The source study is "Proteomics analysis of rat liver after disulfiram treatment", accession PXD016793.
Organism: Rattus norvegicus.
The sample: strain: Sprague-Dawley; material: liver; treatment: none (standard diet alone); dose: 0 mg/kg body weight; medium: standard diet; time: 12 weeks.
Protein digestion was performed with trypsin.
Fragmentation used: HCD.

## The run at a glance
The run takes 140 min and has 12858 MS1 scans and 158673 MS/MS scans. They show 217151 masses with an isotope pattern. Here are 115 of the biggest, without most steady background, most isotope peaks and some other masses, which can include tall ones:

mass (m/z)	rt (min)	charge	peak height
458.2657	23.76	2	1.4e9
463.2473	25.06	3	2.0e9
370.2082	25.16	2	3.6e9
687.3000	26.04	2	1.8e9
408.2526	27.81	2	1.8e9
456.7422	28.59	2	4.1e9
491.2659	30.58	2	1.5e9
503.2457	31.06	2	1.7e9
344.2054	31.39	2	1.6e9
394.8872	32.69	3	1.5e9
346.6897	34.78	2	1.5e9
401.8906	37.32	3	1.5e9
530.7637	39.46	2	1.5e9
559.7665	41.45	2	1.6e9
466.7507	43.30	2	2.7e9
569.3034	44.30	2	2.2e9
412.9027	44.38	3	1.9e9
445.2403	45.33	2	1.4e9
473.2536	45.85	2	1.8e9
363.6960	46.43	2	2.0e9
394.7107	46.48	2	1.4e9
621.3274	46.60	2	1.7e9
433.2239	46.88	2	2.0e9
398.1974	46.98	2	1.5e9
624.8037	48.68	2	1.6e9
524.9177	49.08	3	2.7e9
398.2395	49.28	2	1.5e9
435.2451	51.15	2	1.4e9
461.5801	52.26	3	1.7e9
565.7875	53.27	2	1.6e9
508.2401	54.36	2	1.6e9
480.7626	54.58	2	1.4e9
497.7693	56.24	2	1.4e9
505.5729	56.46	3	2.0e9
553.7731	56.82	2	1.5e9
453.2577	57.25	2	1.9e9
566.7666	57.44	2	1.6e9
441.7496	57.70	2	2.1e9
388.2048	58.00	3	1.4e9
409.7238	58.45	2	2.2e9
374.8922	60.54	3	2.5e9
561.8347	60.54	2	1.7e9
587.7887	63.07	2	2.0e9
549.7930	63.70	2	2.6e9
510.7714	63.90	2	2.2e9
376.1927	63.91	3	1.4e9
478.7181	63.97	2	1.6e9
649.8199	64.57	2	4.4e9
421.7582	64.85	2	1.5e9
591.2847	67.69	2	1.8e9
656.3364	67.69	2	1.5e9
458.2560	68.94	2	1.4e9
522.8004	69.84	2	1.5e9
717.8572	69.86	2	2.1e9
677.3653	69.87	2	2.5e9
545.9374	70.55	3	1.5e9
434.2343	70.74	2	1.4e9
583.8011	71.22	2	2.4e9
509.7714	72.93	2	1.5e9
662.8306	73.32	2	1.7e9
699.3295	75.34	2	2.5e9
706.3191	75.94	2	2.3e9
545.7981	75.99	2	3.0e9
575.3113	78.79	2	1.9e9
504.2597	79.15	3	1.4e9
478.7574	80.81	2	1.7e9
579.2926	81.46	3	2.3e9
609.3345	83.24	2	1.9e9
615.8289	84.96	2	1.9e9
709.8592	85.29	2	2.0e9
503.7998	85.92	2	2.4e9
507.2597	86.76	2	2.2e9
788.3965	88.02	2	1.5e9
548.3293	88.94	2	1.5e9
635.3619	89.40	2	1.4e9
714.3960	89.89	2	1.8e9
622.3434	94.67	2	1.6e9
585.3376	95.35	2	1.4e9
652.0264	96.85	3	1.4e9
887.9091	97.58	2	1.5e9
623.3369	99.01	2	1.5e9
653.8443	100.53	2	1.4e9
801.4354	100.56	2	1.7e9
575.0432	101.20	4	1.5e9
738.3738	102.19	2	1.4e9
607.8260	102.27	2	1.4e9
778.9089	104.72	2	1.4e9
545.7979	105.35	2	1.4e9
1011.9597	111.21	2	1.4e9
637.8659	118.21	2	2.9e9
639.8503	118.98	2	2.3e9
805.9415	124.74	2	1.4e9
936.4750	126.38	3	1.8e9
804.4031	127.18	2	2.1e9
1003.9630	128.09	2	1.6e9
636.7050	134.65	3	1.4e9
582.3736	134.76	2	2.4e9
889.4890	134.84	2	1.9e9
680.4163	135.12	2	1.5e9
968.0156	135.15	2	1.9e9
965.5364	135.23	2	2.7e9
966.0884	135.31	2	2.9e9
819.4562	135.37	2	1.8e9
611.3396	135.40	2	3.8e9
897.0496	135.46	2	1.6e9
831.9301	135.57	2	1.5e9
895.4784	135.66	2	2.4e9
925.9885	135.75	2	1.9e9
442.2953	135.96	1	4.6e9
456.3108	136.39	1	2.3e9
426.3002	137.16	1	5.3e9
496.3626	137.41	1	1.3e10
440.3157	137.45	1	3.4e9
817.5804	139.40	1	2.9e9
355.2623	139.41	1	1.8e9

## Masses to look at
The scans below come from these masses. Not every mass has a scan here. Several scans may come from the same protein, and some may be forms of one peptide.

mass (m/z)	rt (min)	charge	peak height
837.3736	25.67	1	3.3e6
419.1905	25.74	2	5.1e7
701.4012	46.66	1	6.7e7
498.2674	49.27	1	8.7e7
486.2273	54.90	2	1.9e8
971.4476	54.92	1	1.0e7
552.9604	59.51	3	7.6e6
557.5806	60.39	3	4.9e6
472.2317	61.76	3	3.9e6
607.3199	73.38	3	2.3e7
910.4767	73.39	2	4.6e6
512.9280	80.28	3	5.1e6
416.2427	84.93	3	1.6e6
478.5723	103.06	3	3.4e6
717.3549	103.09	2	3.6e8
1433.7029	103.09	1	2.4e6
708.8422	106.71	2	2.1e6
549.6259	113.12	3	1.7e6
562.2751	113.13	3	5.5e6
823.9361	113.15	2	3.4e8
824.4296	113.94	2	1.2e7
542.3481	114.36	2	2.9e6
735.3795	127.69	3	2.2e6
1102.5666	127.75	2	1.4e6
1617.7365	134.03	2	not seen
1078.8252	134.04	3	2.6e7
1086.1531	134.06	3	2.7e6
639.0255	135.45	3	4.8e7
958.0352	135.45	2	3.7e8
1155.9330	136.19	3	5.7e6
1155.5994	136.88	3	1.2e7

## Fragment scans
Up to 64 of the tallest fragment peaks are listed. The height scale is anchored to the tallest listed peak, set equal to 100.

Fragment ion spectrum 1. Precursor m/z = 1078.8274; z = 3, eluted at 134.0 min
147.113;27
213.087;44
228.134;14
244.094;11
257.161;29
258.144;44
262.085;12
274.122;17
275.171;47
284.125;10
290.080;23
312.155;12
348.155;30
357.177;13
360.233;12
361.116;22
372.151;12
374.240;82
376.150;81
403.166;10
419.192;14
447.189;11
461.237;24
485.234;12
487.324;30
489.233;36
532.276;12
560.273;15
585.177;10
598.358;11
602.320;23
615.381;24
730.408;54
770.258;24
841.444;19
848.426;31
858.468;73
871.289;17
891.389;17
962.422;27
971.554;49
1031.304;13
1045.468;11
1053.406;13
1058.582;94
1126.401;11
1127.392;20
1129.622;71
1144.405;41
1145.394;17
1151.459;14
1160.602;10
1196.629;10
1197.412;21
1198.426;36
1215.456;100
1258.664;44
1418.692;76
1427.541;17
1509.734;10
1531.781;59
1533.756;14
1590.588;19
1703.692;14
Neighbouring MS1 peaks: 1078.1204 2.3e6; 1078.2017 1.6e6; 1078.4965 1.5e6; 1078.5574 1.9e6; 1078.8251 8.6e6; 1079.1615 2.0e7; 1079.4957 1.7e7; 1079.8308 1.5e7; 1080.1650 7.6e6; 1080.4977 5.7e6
Top candidate: YM(+15.99)NC(+57.02)GQTC(+57.02)IAPDYILC(+57.02)EASLQDQIVQK
Confidence: confident, 99%
Also possible: nothing close
Fragment annotation:
147.113	y_1
213.087	int(PD)
228.134	int(VQ)
244.094	int(QD)
257.161	y_2-H2O
258.144	y_2-NH3
262.085	int(M(+15.99)N)
274.122	int(C(+57.02)I)
275.171	y_2
284.125	int(APD)
290.080	int(C(+57.02)E)
357.177	int(LQD)
361.116	int(C(+57.02)EA)
372.151	int(QDQ)
374.240	y_3
376.150	int(PDY)
403.166	int(LC(+57.02)E)
447.189	int(APDY)
485.234	int(LQDQ)
487.324	y_4
489.233	int(PDYI)
585.177	b_4
598.358	y_5-NH3
602.320	int(PDYIL)
615.381	y_5
730.408	y_6
770.258	b_6
841.444	y_7-NH3
858.468	y_7
971.554	y_8
1058.582	y_9
1126.401	b_9-H2O
1127.392	b_9-NH3
1129.622	y_10
1151.459	b_10-CH4SO
1198.426	b_10-NH3
1215.456	b_10
1258.664	y_11
1418.692	y_12
1427.541	b_12
1531.781	y_13
1590.588	b_13
1703.692	b_14

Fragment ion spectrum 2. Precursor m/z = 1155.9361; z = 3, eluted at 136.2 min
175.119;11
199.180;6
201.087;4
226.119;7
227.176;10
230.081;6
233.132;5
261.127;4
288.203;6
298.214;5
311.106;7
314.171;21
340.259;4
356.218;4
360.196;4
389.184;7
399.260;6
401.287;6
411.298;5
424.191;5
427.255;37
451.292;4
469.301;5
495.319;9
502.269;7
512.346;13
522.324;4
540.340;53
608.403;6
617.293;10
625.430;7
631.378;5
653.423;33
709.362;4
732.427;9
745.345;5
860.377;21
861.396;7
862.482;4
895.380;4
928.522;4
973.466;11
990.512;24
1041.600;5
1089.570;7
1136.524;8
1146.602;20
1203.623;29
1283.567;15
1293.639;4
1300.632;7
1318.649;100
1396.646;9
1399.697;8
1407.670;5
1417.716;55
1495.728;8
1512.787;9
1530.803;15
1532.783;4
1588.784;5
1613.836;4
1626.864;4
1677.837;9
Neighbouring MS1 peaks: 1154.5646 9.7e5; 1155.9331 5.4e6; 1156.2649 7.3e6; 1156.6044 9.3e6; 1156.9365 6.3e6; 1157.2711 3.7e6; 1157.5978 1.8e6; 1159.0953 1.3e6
Top candidate: ILAELLPQYLDQDLYM(+15.99)IVN(+0.98)GGVEETTELLR
Confidence: fairly confident, 90%
Also possible: nothing close
Fragment annotation:
175.119	y_1
199.180	a_2
201.087	int(AE)
226.119	int(PQ)
227.176	b_2
233.132	int(M(+15.99)I-CO)
261.127	int(M(+15.99)I)
288.203	y_2
298.214	b_3
311.106	int(YM(+15.99))
314.171	int(LAE)
356.218	int(ELL)
360.196	int(M(+15.99)IV)
389.184	int(PQY)
399.260	a_4
401.287	y_3
424.191	int(LYM(+15.99))
427.255	b_4
502.269	int(LPQY)
512.346	a_5
522.324	b_5-H2O
540.340	b_5
617.293	int(PQYLD)
625.430	a_6
631.378	y_5
653.423	b_6
709.362	y_13^2
732.427	y_6
990.512	y_8
1041.600	b_9
1089.570	y_9
1146.602	y_10
1203.623	y_11
1300.632	y_12-H2O
1318.649	y_12
1399.697	y_13-H2O
1417.716	y_13
1512.787	b_13
1530.803	y_14
1613.836	y_15-CH4SO
1677.837	y_15

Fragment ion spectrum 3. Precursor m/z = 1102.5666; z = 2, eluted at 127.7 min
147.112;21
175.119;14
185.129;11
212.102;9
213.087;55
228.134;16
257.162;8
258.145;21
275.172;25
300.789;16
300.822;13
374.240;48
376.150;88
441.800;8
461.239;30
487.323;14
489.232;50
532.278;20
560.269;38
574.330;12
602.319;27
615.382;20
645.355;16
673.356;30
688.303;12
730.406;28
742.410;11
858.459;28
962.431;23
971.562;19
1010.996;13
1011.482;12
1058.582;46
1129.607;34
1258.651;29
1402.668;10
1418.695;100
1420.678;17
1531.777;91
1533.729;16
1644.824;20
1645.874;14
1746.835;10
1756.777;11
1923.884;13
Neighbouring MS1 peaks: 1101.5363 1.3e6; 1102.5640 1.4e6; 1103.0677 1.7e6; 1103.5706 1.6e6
Against scan 1, the neutral mass is about 1030.34 Da lighter. The peaks in common include scan 1's y_6, y_7, y_8, y_9, y_10, y_11, y_12 and y_13. Moved by the same mass: that scan's b_14 to 673.356 (b_6 here).
Top candidate: IAPDYILC(+57.02)EASLQDQIVQK
Confidence: confident, 99%
Also possible: nothing close
Fragment annotation:
147.112	y_1
185.129	b_2
213.087	int(PD)
228.134	int(VQ)
257.162	y_2-H2O
258.145	y_2-NH3
275.172	y_2
374.240	y_3
376.150	int(PDY)
487.323	y_4
489.232	int(PDYI)
532.278	a_5
560.269	b_5
602.319	int(PDYIL)
615.382	y_5
645.355	a_6
673.356	b_6
730.406	y_6
858.459	y_7
971.562	y_8
1058.582	y_9
1129.607	y_10
1258.651	y_11
1418.695	y_12
1531.777	y_13

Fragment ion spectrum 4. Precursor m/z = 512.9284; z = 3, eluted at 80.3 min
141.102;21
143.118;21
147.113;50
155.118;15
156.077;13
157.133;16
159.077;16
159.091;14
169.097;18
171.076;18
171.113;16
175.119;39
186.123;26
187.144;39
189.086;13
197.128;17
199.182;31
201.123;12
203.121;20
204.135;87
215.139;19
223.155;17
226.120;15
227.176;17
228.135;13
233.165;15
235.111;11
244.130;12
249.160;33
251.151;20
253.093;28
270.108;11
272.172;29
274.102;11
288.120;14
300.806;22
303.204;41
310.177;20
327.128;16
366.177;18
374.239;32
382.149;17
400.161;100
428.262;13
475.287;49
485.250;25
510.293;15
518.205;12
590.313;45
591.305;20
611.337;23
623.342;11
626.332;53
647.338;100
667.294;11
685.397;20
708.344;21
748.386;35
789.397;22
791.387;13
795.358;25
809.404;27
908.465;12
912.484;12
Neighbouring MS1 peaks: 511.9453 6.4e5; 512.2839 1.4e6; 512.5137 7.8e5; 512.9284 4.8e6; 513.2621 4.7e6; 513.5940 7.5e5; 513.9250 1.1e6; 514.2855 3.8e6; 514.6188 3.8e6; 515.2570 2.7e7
Top candidate: FDHILYTGN(+0.98)TAVGK
Confidence: confident, 99%
Also possible: nothing close
Fragment annotation:
143.118	int(AV-CO)
147.113	y_1
159.077	int(TG)
171.113	int(AV)
186.123	y_2-H2O
199.182	int(IL-CO)
204.135	y_2
223.155	int(HI-CO)
227.176	int(IL)
228.135	int(AVG)
235.111	a_2
251.151	int(HI)
253.093	int(DH)
270.108	int(N(+0.98)TA-H2O)
274.102	int(TGN(+0.98))
288.120	int(N(+0.98)TA)
303.204	y_3
366.177	y_8-NH3^2
374.239	y_4
382.149	b_3-H2O
400.161	b_3
475.287	y_5
590.313	y_6
626.332	b_5
647.338	y_7
748.386	y_8
789.397	b_6

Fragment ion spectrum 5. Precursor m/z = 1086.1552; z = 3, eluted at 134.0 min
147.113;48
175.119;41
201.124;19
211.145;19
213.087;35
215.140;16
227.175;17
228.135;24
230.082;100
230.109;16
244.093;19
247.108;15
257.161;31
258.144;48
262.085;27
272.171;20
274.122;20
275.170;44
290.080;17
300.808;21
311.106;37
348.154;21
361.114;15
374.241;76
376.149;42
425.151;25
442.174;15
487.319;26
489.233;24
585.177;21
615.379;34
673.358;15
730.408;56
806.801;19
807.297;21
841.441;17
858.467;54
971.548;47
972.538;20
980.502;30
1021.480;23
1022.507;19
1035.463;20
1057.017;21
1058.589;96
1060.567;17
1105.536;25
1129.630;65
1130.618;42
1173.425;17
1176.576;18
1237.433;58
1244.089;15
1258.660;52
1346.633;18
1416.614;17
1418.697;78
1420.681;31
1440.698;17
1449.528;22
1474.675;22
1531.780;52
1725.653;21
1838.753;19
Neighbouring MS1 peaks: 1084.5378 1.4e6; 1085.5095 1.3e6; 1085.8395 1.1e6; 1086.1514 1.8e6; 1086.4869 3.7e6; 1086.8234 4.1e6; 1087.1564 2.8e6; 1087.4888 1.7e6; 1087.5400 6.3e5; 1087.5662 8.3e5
Relative to scan 1, the neutral mass is about 21.98 Da heavier. The peaks in common include that scan's y_6, y_7, y_8, y_9, y_10, y_11, y_12 and y_13. Moved by the same mass: scan 1's b_12 to 1449.528, b_14 to 1725.653.
Top candidate: YM(+15.99)NC(+57.02)GQTC(+57.02)IAPDYILC(+57.02)EASLQDQIVQK plus a sodium ion in place of a proton (+21.982 Da), site not determined
Confidence: fairly confident, 90%
Also possible: nothing close
Fragment annotation:
147.113	y_1
201.124	int(SL)
227.175	int(IL)
228.135	int(VQ)
244.093	int(QD)
247.108	b_2-CH4SO
257.161	y_2-H2O
258.144	y_2-NH3
262.085	int(M(+15.99)N)
274.122	int(C(+57.02)I)
275.170	y_2
290.080	int(C(+57.02)E)
311.106	b_2
374.241	y_3
425.151	b_3
487.319	y_4
585.177	b_4
615.379	y_5
730.408	y_6
841.441	y_7-NH3
858.467	y_7
971.548	y_8
1021.480	y_17^2
1057.017	y_18^2
1058.589	y_9
1129.630	y_10
1244.089	y_21^2
1258.660	y_11
1418.697	y_12
1449.528	b_12
1531.780	y_13
1725.653	b_14
1838.753	b_15

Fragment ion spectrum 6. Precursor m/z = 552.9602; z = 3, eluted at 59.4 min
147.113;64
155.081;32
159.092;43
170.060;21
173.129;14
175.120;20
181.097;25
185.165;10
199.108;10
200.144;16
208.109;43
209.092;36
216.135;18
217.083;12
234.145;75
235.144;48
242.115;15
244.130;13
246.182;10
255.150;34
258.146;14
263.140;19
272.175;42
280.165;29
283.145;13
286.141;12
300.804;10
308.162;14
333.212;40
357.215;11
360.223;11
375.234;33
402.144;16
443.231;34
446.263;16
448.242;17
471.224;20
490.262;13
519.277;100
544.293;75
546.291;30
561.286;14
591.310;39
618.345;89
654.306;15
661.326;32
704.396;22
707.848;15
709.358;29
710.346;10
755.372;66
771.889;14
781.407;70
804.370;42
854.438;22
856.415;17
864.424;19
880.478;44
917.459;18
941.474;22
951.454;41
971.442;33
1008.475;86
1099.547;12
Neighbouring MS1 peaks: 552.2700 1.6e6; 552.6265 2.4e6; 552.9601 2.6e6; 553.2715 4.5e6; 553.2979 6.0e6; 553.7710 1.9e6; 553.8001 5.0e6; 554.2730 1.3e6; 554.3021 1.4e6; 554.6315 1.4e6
Top candidate: IKDTVKDFYGENVK isolated at M+1
Confidence: confident, 99%
Also possible: nothing close
Fragment annotation:
147.113	y_1
246.182	y_2
357.215	b_3
360.223	y_3
546.291	y_5
707.848	y_12^2
709.358	y_6
755.372	b_13^2
771.889	y_13^2
856.415	y_7
971.442	y_8
1099.547	y_9

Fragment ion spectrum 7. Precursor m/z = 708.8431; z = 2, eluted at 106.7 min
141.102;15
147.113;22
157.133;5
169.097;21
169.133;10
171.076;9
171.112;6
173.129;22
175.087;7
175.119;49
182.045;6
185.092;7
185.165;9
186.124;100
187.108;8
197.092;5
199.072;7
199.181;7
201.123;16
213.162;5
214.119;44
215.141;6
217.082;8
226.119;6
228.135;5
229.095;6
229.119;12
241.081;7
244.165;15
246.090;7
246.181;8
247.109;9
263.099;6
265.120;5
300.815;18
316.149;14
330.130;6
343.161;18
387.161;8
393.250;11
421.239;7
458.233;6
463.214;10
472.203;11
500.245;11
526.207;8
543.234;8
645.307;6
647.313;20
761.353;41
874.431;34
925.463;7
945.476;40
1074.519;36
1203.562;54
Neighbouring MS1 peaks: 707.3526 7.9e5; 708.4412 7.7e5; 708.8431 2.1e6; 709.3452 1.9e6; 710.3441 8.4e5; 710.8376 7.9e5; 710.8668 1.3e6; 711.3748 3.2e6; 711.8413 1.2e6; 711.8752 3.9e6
Top candidate: NVEEAINFIN(-17.03)DR
Confidence: leaning, 70%
Also possible: nothing close
Fragment annotation:
175.119	y_1
186.124	a_2
197.092	b_2-NH3
201.123	int(VE-CO)
214.119	b_2
228.135	int(IN)
229.119	int(VE)
330.130	int(EEA)
343.161	b_3
387.161	y_3
472.203	b_4
500.245	y_4
526.207	b_5-NH3
543.234	b_5
647.313	y_5
761.353	y_6
874.431	y_7
945.476	y_8
1074.519	y_9
1203.562	y_10

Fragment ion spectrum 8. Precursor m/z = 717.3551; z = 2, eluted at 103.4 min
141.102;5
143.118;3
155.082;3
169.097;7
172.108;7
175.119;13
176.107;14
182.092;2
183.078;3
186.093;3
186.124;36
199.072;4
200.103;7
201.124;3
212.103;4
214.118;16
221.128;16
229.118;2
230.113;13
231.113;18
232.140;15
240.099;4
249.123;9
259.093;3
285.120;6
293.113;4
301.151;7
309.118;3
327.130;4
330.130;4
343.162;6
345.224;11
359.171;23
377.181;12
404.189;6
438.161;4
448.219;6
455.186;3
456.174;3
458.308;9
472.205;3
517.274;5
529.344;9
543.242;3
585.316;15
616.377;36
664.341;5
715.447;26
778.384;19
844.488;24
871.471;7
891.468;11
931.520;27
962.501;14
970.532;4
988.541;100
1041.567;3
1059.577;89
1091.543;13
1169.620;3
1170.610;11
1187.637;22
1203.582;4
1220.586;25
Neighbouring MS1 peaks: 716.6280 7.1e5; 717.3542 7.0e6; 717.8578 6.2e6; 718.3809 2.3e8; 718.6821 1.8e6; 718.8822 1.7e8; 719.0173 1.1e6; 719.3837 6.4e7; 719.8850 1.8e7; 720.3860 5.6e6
Top candidate: NVEEAINFINDR
Confidence: confident, 99%
Also possible: nothing close
Fragment annotation:
175.119	y_1
186.124	a_2
214.118	b_2
330.130	int(EEA)
343.162	b_3
404.189	y_3
472.205	b_4
517.274	y_4
543.242	b_5
664.341	y_5
778.384	y_6
891.468	y_7
962.501	y_8
1091.543	y_9
1220.586	y_10

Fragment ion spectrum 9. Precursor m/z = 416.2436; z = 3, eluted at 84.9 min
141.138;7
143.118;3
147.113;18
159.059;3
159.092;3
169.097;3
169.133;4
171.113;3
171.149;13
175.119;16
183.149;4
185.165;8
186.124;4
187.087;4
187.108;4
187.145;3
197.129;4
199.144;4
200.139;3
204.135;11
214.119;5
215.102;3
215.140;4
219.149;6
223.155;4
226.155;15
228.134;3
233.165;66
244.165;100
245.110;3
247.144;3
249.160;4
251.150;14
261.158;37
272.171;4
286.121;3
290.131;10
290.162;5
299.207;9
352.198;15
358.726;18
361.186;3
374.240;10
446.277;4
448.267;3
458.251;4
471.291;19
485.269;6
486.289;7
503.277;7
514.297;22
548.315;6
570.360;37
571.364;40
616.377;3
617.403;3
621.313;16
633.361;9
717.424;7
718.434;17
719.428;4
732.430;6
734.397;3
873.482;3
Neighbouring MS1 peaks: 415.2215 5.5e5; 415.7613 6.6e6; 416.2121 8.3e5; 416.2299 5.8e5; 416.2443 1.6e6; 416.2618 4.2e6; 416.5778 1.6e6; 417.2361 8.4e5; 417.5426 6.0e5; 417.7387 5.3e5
Top candidate: HLTPVT(-18.01)LELGGK
Confidence: fairly confident, 85%
Also possible: nothing close
Fragment annotation:
147.113	y_1
186.124	y_2-H2O
187.108	y_2-NH3
204.135	y_2
223.155	a_2
228.134	int(LGG)
251.150	b_2
261.158	y_3
352.198	b_3
374.240	y_4
448.267	y_9^2
485.269	y_5-H2O
503.277	y_5
548.315	b_5
873.482	b_8

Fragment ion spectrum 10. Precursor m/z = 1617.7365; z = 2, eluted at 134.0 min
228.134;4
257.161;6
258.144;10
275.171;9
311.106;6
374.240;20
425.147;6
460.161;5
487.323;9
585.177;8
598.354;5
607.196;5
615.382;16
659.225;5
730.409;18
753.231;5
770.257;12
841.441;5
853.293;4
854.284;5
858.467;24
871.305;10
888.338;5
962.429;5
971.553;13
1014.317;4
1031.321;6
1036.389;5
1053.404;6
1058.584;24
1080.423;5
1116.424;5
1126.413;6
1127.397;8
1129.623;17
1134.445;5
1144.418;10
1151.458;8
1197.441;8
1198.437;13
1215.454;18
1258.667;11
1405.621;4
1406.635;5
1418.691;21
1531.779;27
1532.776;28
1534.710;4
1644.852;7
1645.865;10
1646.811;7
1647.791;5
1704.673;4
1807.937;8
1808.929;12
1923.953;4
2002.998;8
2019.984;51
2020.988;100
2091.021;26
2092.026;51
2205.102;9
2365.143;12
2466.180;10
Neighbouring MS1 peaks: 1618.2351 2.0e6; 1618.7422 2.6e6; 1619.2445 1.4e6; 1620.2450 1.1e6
The same neutral mass as scan 1, at another charge and at about the same time. Shared peaks include that scan's y_6, y_7, y_8, y_9, y_10, y_11, y_12 and y_13.
Top candidate: YM(+15.99)NC(+57.02)GQTC(+57.02)IAPDYILC(+57.02)EASLQDQIVQK
Confidence: confident, 99%
Also possible: nothing close
Fragment annotation:
228.134	int(VQ)
257.161	y_2-H2O
258.144	y_2-NH3
275.171	y_2
311.106	b_2
374.240	y_3
425.147	b_3
460.161	int(NC(+57.02)GQ)
487.323	y_4
585.177	b_4
598.354	y_5-NH3
615.382	y_5
730.409	y_6
753.231	b_6-NH3
770.257	b_6
841.441	y_7-NH3
853.293	b_7-H2O
854.284	b_7-NH3
858.467	y_7
871.305	b_7
971.553	y_8
1014.317	b_8-NH3
1058.584	y_9
1080.423	b_9-CH4SO
1116.424	a_9
1126.413	b_9-H2O
1127.397	b_9-NH3
1129.623	y_10
1144.418	b_9
1151.458	b_10-CH4SO
1197.441	b_10-H2O
1198.437	b_10-NH3
1215.454	b_10
1258.667	y_11
1418.691	y_12
1531.779	y_13
1532.776	y_13 isotope
1644.852	y_14
1645.865	y_14 isotope
1807.937	y_15
1808.929	y_15 isotope
2002.998	y_17-NH3
2019.984	y_17
2020.988	y_17 isotope
2091.021	y_18
2092.026	y_18 isotope

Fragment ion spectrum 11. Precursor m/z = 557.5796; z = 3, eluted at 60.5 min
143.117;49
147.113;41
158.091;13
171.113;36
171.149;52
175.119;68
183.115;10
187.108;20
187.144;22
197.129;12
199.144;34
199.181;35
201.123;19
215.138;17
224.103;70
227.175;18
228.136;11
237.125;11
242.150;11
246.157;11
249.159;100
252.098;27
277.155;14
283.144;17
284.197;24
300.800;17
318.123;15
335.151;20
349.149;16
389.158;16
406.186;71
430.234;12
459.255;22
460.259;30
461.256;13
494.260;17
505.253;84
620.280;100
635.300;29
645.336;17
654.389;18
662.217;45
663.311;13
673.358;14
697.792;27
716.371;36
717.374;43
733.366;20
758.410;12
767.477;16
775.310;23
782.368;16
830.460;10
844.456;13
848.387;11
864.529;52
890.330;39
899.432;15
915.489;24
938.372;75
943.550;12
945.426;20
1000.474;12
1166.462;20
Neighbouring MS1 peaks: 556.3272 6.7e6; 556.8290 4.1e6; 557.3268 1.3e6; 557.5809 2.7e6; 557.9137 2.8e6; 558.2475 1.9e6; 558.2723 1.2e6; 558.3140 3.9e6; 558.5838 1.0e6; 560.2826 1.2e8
Top candidate: YIDRDC(+57.02)DLDVAC(+57.02)R
Confidence: confident, 99%
Also possible: nothing close
Fragment annotation:
158.091	y_1-NH3
175.119	y_1
249.159	a_2
277.155	b_2
318.123	y_2-NH3
335.151	y_2
389.158	y_3-NH3
406.186	y_3
505.253	y_4
620.280	y_5
663.311	b_5
697.792	y_11^2
733.366	y_6
848.387	y_7
938.372	b_7
1166.462	b_9

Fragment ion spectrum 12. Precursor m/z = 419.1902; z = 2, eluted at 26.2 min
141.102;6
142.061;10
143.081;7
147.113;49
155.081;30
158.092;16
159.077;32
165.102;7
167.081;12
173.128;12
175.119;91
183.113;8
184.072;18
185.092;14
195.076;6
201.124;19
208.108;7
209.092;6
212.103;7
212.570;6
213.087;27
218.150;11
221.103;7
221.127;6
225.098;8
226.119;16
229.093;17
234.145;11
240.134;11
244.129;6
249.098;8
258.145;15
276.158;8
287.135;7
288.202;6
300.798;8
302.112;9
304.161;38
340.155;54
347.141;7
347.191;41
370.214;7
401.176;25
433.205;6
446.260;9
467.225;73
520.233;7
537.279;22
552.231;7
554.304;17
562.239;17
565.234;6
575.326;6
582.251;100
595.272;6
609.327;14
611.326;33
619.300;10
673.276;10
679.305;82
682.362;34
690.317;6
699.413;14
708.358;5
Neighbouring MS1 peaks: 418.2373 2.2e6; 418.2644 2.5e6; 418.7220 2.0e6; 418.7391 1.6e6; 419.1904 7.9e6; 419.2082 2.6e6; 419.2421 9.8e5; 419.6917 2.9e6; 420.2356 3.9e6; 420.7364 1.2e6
Top candidate: ASPDYER
Confidence: confident, 99%
Also possible: nothing close
Fragment annotation:
158.092	y_1-NH3
159.077	b_2
167.081	int(SP-H2O)
175.119	y_1
185.092	int(SP)
213.087	int(PD)
287.135	y_2-NH3
304.161	y_2
340.155	y_5^2
467.225	y_3
582.251	y_4
679.305	y_5

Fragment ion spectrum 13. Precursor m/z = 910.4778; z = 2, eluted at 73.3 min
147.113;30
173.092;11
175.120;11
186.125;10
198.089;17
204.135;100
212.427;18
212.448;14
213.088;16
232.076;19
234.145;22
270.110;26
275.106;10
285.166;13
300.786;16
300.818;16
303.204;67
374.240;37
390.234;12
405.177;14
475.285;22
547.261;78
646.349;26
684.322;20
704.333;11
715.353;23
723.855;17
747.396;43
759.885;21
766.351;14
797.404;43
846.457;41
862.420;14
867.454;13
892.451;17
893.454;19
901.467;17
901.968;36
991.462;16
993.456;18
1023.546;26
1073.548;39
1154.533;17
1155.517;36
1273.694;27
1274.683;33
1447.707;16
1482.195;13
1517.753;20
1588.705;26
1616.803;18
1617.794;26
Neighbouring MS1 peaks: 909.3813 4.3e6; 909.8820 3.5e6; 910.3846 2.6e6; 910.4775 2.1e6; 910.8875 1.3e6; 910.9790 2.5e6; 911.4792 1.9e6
Against scan 4, this peptide measures about 283.18 Da heavier. Recurring here: that scan's y_1, y_2, y_3, y_4 and y_5.
Top candidate: QRFDHILYTGNTAVGK
Confidence: confident, 99%
Also possible: nothing close
Fragment annotation:
147.113	y_1
173.092	int(TA)
186.125	y_2-H2O
204.135	y_2
285.166	b_2
303.204	y_3
374.240	y_4
475.285	y_5
547.261	b_4
646.349	y_7
684.322	b_5
715.353	b_12-NH3^2
723.855	b_12^2
747.396	y_8
759.885	y_14-NH3^2
797.404	b_6
846.457	y_15^2
892.451	y_9-H2O
893.454	b_7-NH3
901.467	prec-H2O^2
901.968	prec-NH3^2
1023.546	y_10
1073.548	b_8
1273.694	y_12
1517.753	b_13
1616.803	b_14
1617.794	b_14 isotope

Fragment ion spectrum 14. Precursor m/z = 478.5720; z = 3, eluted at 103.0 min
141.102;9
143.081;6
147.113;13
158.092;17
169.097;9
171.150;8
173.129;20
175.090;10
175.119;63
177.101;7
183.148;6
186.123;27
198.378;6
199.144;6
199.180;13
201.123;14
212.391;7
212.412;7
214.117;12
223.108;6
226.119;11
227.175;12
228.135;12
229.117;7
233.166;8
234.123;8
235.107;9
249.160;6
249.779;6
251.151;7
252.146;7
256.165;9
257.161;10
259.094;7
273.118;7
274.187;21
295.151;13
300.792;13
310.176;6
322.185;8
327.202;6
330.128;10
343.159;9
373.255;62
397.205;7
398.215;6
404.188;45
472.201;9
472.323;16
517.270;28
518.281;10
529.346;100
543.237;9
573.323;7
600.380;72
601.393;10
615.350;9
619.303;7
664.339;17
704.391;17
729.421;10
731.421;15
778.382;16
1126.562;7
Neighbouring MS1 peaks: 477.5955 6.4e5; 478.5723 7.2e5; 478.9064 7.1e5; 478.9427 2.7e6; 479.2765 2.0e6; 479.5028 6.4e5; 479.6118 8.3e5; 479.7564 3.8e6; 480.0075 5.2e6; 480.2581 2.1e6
The same neutral mass as scan 8, at another charge and at about the same time. Recurring here: that scan's b_3, b_4, b_5, y_1, y_3, y_4, y_5 and y_6.
Top candidate: NVEEAINFINDR
Confidence: confident, 99%
Also possible: nothing close
Fragment annotation:
158.092	y_1-NH3
175.119	y_1
186.123	a_2
214.117	b_2
273.118	y_2-NH3
330.128	int(EEA)
343.159	b_3
404.188	y_3
472.201	b_4
517.270	y_4
543.237	b_5
664.339	y_5
778.382	y_6
Probable second peptide in the scan: LKEVFSMAGVVVR, charge 3, m/z 478.94; its peaks: y_2 274.187, y_3 373.255, y_4 472.323, y_5 529.346, y_6 600.380, b_6 704.391, y_7 731.421

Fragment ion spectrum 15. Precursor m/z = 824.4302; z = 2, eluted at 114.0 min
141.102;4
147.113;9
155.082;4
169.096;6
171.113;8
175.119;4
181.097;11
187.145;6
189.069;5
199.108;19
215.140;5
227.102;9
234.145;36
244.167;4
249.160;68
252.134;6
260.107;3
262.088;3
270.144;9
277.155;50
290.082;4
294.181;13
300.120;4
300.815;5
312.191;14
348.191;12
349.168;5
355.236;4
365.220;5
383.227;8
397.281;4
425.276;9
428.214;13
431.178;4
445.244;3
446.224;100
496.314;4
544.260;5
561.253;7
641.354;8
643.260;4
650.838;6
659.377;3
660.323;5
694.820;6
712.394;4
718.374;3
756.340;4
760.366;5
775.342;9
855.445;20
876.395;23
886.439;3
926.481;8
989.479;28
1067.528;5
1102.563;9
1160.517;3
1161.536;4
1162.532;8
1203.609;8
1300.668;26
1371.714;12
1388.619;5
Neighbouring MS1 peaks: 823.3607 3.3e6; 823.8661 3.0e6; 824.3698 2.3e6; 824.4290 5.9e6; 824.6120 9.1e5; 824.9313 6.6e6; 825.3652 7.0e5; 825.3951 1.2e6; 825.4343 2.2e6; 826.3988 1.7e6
Top candidate: YIAPTILTDVDPN(+0.98)SK
Confidence: confident, 99%
Also possible: nothing close
Fragment annotation:
141.102	int(AP-CO)
147.113	y_1
169.096	int(AP)
171.113	int(PT-CO)
181.097	int(PT-H2O)
187.145	int(TI-CO)
199.108	int(PT)
215.140	int(TI)
234.145	y_2
249.160	a_2
252.134	int(APT-H2O)
270.144	int(APT)
277.155	b_2
294.181	int(PTI-H2O)
300.120	int(PN(+0.98)S)
312.191	int(PTI)
348.191	b_3
349.168	y_3
383.227	int(IAPT)
425.276	int(PTIL)
428.214	y_4-H2O
431.178	int(TDVD)
445.244	b_4
446.224	y_4
561.253	y_5
641.354	int(PTILTD)
650.838	y_12^2
659.377	b_6
660.323	y_6
775.342	y_7
876.395	y_8
989.479	y_9
1102.563	y_10
1203.609	y_11
1300.668	y_12
1371.714	y_13

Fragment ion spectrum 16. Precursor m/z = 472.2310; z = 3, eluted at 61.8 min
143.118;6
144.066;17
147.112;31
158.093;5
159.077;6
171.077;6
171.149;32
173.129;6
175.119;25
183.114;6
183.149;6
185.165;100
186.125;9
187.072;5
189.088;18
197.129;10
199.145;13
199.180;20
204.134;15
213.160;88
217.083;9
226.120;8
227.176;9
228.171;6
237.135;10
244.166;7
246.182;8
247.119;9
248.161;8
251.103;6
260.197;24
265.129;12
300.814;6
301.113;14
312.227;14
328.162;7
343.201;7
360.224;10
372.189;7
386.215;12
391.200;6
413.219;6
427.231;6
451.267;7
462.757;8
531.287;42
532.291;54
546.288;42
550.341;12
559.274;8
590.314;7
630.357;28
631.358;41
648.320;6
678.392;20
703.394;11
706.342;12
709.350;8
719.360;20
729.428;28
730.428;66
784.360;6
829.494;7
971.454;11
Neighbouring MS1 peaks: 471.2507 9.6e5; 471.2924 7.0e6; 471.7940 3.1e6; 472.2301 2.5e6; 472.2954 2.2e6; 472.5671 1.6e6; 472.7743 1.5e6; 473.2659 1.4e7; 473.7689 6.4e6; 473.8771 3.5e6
Top candidate: DTVKDFYGENVK
Confidence: fairly confident, 90%
Also possible: nothing close
Fragment annotation:
147.112	y_1
189.088	a_2
217.083	b_2
228.171	y_2-H2O
246.182	y_2
343.201	y_3-NH3
360.224	y_3
546.288	y_5
559.274	b_5
706.342	b_6
709.350	y_6
971.454	y_8

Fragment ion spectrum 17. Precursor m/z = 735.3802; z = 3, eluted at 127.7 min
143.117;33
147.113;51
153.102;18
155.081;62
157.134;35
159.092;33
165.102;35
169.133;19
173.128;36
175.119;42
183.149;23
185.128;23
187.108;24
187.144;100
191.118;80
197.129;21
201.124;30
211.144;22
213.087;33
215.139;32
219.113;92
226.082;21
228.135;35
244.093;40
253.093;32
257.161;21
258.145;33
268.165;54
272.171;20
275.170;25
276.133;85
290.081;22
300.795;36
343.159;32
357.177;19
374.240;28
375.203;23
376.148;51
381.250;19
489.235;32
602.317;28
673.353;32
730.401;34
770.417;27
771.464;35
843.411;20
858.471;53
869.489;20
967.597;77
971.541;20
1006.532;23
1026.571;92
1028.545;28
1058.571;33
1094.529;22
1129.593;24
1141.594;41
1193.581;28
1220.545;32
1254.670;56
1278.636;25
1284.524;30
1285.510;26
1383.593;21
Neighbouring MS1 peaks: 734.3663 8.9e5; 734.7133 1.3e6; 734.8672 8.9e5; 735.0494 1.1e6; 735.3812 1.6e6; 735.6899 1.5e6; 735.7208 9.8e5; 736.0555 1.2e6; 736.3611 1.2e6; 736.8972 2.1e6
Same neutral mass as scan 3, at another charge and at about the same time. The peaks in common include that scan's b_6, y_1, y_2, y_3, y_6, y_7, y_8 and y_9.
Top candidate: IAPDYILC(+57.02)EASLQDQIVQK
Confidence: confident, 99%
Also possible: nothing close
Fragment annotation:
147.113	y_1
157.134	a_2
185.128	b_2
257.161	y_2-H2O
258.145	y_2-NH3
275.170	y_2
374.240	y_3
673.353	b_6
730.401	y_6
858.471	y_7
971.541	y_8
1058.571	y_9

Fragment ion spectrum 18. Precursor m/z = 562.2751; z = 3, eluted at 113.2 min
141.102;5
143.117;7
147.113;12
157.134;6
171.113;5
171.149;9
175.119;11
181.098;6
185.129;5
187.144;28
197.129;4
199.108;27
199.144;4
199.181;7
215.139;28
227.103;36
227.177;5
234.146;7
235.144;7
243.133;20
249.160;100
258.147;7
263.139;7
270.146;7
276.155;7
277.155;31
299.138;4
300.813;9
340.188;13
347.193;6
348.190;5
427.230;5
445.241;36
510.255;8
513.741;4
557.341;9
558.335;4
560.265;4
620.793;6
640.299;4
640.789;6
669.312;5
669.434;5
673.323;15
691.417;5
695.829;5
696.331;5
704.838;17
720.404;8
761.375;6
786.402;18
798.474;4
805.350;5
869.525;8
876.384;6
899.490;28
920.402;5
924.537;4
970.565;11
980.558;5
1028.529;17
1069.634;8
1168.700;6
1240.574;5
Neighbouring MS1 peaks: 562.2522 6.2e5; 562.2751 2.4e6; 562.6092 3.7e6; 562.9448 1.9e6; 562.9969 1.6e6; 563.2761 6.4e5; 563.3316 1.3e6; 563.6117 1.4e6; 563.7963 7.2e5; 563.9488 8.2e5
Relative to scan 15, this peptide measures about 36.96 Da heavier. The peaks in common include scan 15's b_2, b_3, b_4, y_1 and y_2. Shifted by that mass, divided by the ion's charge: that scan's y_12^2 to 669.312.
Top candidate: YIAPTILTDVDPNSK with a calcium ion in place of two protons (+37.947 Da) (unlocalised)
Confidence: fairly confident, 90%
Also possible: nothing close
Fragment annotation:
147.113	y_1
234.146	y_2
249.160	a_2
270.146	int(APT)
277.155	b_2
348.190	b_3
427.230	b_4-H2O
445.241	b_4
560.265	y_5
620.793	y_11^2
669.312	y_12^2
695.829	y_13-H2O^2
696.331	y_13-NH3^2
704.838	y_13^2
761.375	y_14^2
1240.574	b_11

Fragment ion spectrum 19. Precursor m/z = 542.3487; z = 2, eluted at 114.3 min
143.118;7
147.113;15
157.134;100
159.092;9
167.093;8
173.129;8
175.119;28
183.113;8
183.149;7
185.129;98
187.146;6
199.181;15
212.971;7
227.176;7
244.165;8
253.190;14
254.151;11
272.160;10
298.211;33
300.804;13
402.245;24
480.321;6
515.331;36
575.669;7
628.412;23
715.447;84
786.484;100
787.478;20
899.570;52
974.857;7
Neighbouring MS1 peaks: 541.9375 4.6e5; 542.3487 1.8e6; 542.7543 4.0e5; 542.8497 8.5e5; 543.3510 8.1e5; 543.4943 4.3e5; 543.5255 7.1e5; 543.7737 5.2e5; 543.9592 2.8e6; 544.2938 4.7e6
Top candidate: ALLASLIVQR
Confidence: confident, 99%
Also possible: nothing close
Fragment annotation:
157.134	a_2
175.119	y_1
185.129	b_2
199.181	int(LL-CO)
227.176	int(LL)
254.151	int(LAS-H2O)
272.160	int(LAS)
298.211	b_3
402.245	y_3
515.331	y_4
628.412	y_5
715.447	y_6
786.484	y_7
899.570	y_8

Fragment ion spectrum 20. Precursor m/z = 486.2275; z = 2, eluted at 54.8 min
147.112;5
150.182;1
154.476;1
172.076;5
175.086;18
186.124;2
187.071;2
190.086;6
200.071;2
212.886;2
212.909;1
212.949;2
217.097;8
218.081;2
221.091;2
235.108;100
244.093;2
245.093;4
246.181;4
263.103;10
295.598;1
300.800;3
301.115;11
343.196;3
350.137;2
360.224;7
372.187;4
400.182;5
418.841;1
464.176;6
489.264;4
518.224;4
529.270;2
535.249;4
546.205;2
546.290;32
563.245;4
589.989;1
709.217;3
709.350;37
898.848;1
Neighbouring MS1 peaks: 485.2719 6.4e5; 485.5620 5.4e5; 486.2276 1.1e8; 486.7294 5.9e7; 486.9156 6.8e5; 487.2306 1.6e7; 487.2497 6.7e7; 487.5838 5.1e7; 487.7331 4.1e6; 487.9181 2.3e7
Relative to scan 16, the neutral mass is about 443.23 Da lighter. Shared peaks include that scan's y_1, y_2, y_3, y_5 and y_6.
Top candidate: DFYGENVK
Confidence: confident, 99%
Also possible: nothing close
Fragment annotation:
147.112	y_1
187.071	int(GE)
221.091	int(YG)
235.108	a_2
244.093	int(EN)
245.093	b_2-H2O
246.181	y_2
263.103	b_2
301.115	int(GEN)
343.196	y_3-NH3
350.137	int(YGE)
360.224	y_3
400.182	int(GENV)
464.176	int(YGEN)
489.264	y_4
546.290	y_5
709.350	y_6

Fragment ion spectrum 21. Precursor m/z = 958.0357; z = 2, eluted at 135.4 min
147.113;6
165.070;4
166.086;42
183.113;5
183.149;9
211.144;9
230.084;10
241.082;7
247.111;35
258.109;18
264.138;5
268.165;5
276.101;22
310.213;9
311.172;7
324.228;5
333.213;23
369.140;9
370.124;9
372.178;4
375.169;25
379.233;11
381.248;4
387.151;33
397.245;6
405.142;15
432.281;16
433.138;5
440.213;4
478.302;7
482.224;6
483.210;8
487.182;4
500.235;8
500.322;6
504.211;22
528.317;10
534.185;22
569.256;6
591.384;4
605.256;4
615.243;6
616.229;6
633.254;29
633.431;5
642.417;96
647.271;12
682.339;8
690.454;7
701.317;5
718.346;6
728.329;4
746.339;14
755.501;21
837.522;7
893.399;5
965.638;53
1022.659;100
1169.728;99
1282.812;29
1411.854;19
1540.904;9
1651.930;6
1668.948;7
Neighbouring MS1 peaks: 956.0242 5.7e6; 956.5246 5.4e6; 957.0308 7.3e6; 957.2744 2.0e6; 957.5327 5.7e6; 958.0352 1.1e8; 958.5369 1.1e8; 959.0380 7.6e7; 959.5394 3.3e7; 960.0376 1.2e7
Top candidate: VM(+15.99)QEEIFGPILPIVSVK
Confidence: confident, 99%
Also possible: nothing close
Fragment annotation:
147.113	y_1
183.113	b_2-CH4SO
183.149	int(PI-CO)
211.144	int(PI)
247.111	b_2
258.109	int(QE)
268.165	int(GPI)
276.101	int(M(+15.99)Q)
310.213	int(PIV)
311.172	b_3-CH4SO
324.228	int(PIL)
333.213	y_3
369.140	int(QEE-H2O)
372.178	int(EEI)
375.169	b_3
381.248	int(GPIL)
387.151	int(QEE)
397.245	int(PIVS)
405.142	int(M(+15.99)QE)
432.281	y_4
440.213	b_4-CH4SO
487.182	b_4-NH3
500.235	int(QEEI)
504.211	b_4
534.185	int(M(+15.99)QEE)
569.256	b_5-CH4SO
605.256	a_5
615.243	b_5-H2O
616.229	b_5-NH3
633.254	b_5
633.431	int(PILPIV)
642.417	y_6
682.339	b_6-CH4SO
718.346	a_6
728.329	b_6-H2O
746.339	b_6
755.501	y_7
893.399	b_7
965.638	y_9
1022.659	y_10
1169.728	y_11
1282.812	y_12
1411.854	y_13
1540.904	y_14
1651.930	y_15-NH3
1668.948	y_15

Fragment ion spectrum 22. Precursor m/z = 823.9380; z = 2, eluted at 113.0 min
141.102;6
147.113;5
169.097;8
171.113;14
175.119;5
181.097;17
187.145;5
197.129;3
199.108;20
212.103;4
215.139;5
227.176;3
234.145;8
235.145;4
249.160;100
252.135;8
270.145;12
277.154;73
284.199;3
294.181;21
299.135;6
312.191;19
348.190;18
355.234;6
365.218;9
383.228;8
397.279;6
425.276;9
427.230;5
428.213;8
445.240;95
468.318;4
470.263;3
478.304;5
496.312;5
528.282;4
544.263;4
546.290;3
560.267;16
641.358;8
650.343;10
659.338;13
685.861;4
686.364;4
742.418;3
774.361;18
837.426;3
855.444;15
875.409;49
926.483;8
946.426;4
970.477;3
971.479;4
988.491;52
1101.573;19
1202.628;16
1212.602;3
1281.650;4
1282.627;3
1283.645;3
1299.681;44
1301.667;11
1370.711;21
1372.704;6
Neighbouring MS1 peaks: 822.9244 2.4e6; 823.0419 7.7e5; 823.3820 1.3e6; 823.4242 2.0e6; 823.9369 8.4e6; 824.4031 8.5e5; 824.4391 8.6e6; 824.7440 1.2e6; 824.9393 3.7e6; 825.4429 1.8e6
Against scan 15, the neutral mass is about 0.98 Da lighter. Shared peaks include that scan's b_2, b_3, b_4, y_1 and y_2. Moved by the same mass: scan 15's y_5 to 560.267, y_6 to 659.338, y_7 to 774.361, y_8 to 875.409, y_9 to 988.491.
Top candidate: YIAPTILTDVDPNSK
Confidence: confident, 99%
Also possible: nothing close
Fragment annotation:
141.102	int(AP-CO)
147.113	y_1
169.097	int(AP)
171.113	int(PT-CO)
181.097	int(PT-H2O)
187.145	int(TI-CO)
197.129	int(TI-H2O)
199.108	int(PT)
212.103	int(PN)
215.139	int(TI)
227.176	int(IL)
234.145	y_2
249.160	a_2
252.135	int(APT-H2O)
270.145	int(APT)
277.154	b_2
294.181	int(PTI-H2O)
299.135	int(PNS)
312.191	int(PTI)
348.190	b_3
383.228	int(IAPT)
425.276	int(PTIL)
427.230	b_4-H2O
428.213	y_4-NH3
445.240	b_4
528.282	b_5-H2O
546.290	b_5
560.267	y_5
641.358	b_6-H2O
650.343	y_12^2
659.338	y_6
685.861	y_13^2
686.364	y_13^2 isotope
774.361	y_7
875.409	y_8
970.477	y_9-H2O
971.479	y_9-H2O isotope
988.491	y_9
1101.573	y_10
1202.628	b_11
1299.681	b_12
1370.711	y_13

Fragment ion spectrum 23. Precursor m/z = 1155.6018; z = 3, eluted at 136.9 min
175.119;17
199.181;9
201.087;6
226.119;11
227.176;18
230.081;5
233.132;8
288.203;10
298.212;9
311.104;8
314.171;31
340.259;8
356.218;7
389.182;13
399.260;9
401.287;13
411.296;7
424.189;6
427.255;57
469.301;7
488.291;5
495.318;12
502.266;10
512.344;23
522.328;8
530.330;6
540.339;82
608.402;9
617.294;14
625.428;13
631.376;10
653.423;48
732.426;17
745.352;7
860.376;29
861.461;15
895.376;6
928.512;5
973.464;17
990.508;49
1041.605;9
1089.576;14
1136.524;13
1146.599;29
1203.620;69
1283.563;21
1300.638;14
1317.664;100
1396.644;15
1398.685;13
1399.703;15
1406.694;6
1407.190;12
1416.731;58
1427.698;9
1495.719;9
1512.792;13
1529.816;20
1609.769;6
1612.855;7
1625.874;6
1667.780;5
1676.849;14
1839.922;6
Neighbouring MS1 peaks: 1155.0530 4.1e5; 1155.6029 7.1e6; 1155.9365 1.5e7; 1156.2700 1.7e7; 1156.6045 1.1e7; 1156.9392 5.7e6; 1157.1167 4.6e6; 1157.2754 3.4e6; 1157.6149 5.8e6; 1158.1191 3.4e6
Compared with scan 2, this peptide measures about 1.00 Da lighter. The peaks in common include scan 2's y_2, y_3, y_5, y_6, y_8, y_9, y_10 and y_11. Shifted by that mass: that scan's y_12 to 1317.664, y_13 to 1416.731, y_14 to 1529.816, y_15 to 1676.849.
Top candidate: ILAELLPQYLDQDLYM(+15.99)IVNGGVEETTELLR
Confidence: confident, 99%
Also possible: nothing close
Fragment annotation:
175.119	y_1
199.181	a_2
201.087	int(AE)
226.119	int(PQ)
227.176	b_2
288.203	y_2
298.212	b_3
311.104	int(YM(+15.99))
314.171	int(LAE)
356.218	int(ELL)
389.182	int(PQY)
399.260	a_4
401.287	y_3
424.189	int(LYM(+15.99))
427.255	b_4
502.266	int(LPQY)
512.344	a_5
522.328	b_5-H2O
530.330	y_4
540.339	b_5
617.294	int(PQYLD)
625.428	a_6
631.376	y_5
653.423	b_6
732.426	y_6
745.352	int(PQYLDQ)
861.461	y_7
990.508	y_8
1041.605	b_9
1089.576	y_9
1146.599	y_10
1203.620	y_11
1300.638	y_12-NH3
1317.664	y_12
1399.703	y_13-NH3
1406.694	y_24^2
1407.190	y_24^2 isotope
1416.731	y_13
1512.792	b_13
1529.816	y_14
1612.855	y_15-CH4SO
1625.874	b_14
1676.849	y_15
1839.922	y_16

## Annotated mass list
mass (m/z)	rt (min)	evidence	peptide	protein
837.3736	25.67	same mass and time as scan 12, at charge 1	ASPDYER	Aldh3a2
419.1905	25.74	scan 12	ASPDYER	Aldh3a2
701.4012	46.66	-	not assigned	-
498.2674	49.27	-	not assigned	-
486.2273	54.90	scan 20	DFYGENVK	Aldh3a2
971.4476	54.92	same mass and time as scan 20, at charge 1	DFYGENVK	Aldh3a2
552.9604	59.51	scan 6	IKDTVKDFYGENVK isolated at M+1	Aldh3a2
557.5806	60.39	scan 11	YIDRDC(+57.02)DLDVAC(+57.02)R	Aldh3a2
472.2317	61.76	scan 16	DTVKDFYGENVK	Aldh3a2
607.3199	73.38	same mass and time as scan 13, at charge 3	QRFDHILYTGNTAVGK	Aldh3a2
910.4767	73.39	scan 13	QRFDHILYTGNTAVGK	Aldh3a2
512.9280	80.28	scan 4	FDHILYTGN(+0.98)TAVGK	Aldh3a2
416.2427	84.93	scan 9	HLTPVT(-18.01)LELGGK	Aldh3a2 (or a close relative)
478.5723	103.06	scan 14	NVEEAINFINDR	Aldh3a2
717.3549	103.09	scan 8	NVEEAINFINDR	Aldh3a2
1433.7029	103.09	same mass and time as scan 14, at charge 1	NVEEAINFINDR	Aldh3a2
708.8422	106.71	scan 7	NVEEAINFIN(-17.03)DR (uncertain)	Aldh3a2, if the peptide is right
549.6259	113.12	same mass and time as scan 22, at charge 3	YIAPTILTDVDPNSK	Aldh3a2
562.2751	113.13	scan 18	YIAPTILTDVDPNSK with a calcium ion in place of two protons (+37.947 Da); the site is not settled	Aldh3a2
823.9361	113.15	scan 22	YIAPTILTDVDPNSK	Aldh3a2
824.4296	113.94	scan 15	YIAPTILTDVDPN(+0.98)SK	Aldh3a2
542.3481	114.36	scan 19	ALLASLIVQR	a variant or close relative of Aldh3a2
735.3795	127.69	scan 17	IAPDYILC(+57.02)EASLQDQIVQK	a variant or close relative of Aldh3a2
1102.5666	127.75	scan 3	IAPDYILC(+57.02)EASLQDQIVQK	a variant or close relative of Aldh3a2
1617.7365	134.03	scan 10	YM(+15.99)NC(+57.02)GQTC(+57.02)IAPDYILC(+57.02)EASLQDQIVQK	a variant or close relative of Aldh3a2
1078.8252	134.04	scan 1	YM(+15.99)NC(+57.02)GQTC(+57.02)IAPDYILC(+57.02)EASLQDQIVQK	a variant or close relative of Aldh3a2
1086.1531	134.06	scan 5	YM(+15.99)NC(+57.02)GQTC(+57.02)IAPDYILC(+57.02)EASLQDQIVQK, carrying a sodium ion in place of a proton (+21.982 Da) at an undetermined site	a variant or close relative of Aldh3a2
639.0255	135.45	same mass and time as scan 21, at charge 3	VM(+15.99)QEEIFGPILPIVSVK	Aldh3a2
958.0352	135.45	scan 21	VM(+15.99)QEEIFGPILPIVSVK	Aldh3a2
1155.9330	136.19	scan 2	ILAELLPQYLDQDLYM(+15.99)IVN(+0.98)GGVEETTELLR	Aldh3a2
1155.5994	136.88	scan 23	ILAELLPQYLDQDLYM(+15.99)IVNGGVEETTELLR	Aldh3a2

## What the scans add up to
- Scans 1, 2, 3, 4, 5, 6, 8, 9, 10, 11, 12, 13, 14, 15, 16, 17, 18, 19, 20, 21, 22 and 23: 15 peptides of Aldehyde dehydrogenase family 3 member A2 (Aldh3a2, P30839) or of its close relatives. Scan 7 may belong here too.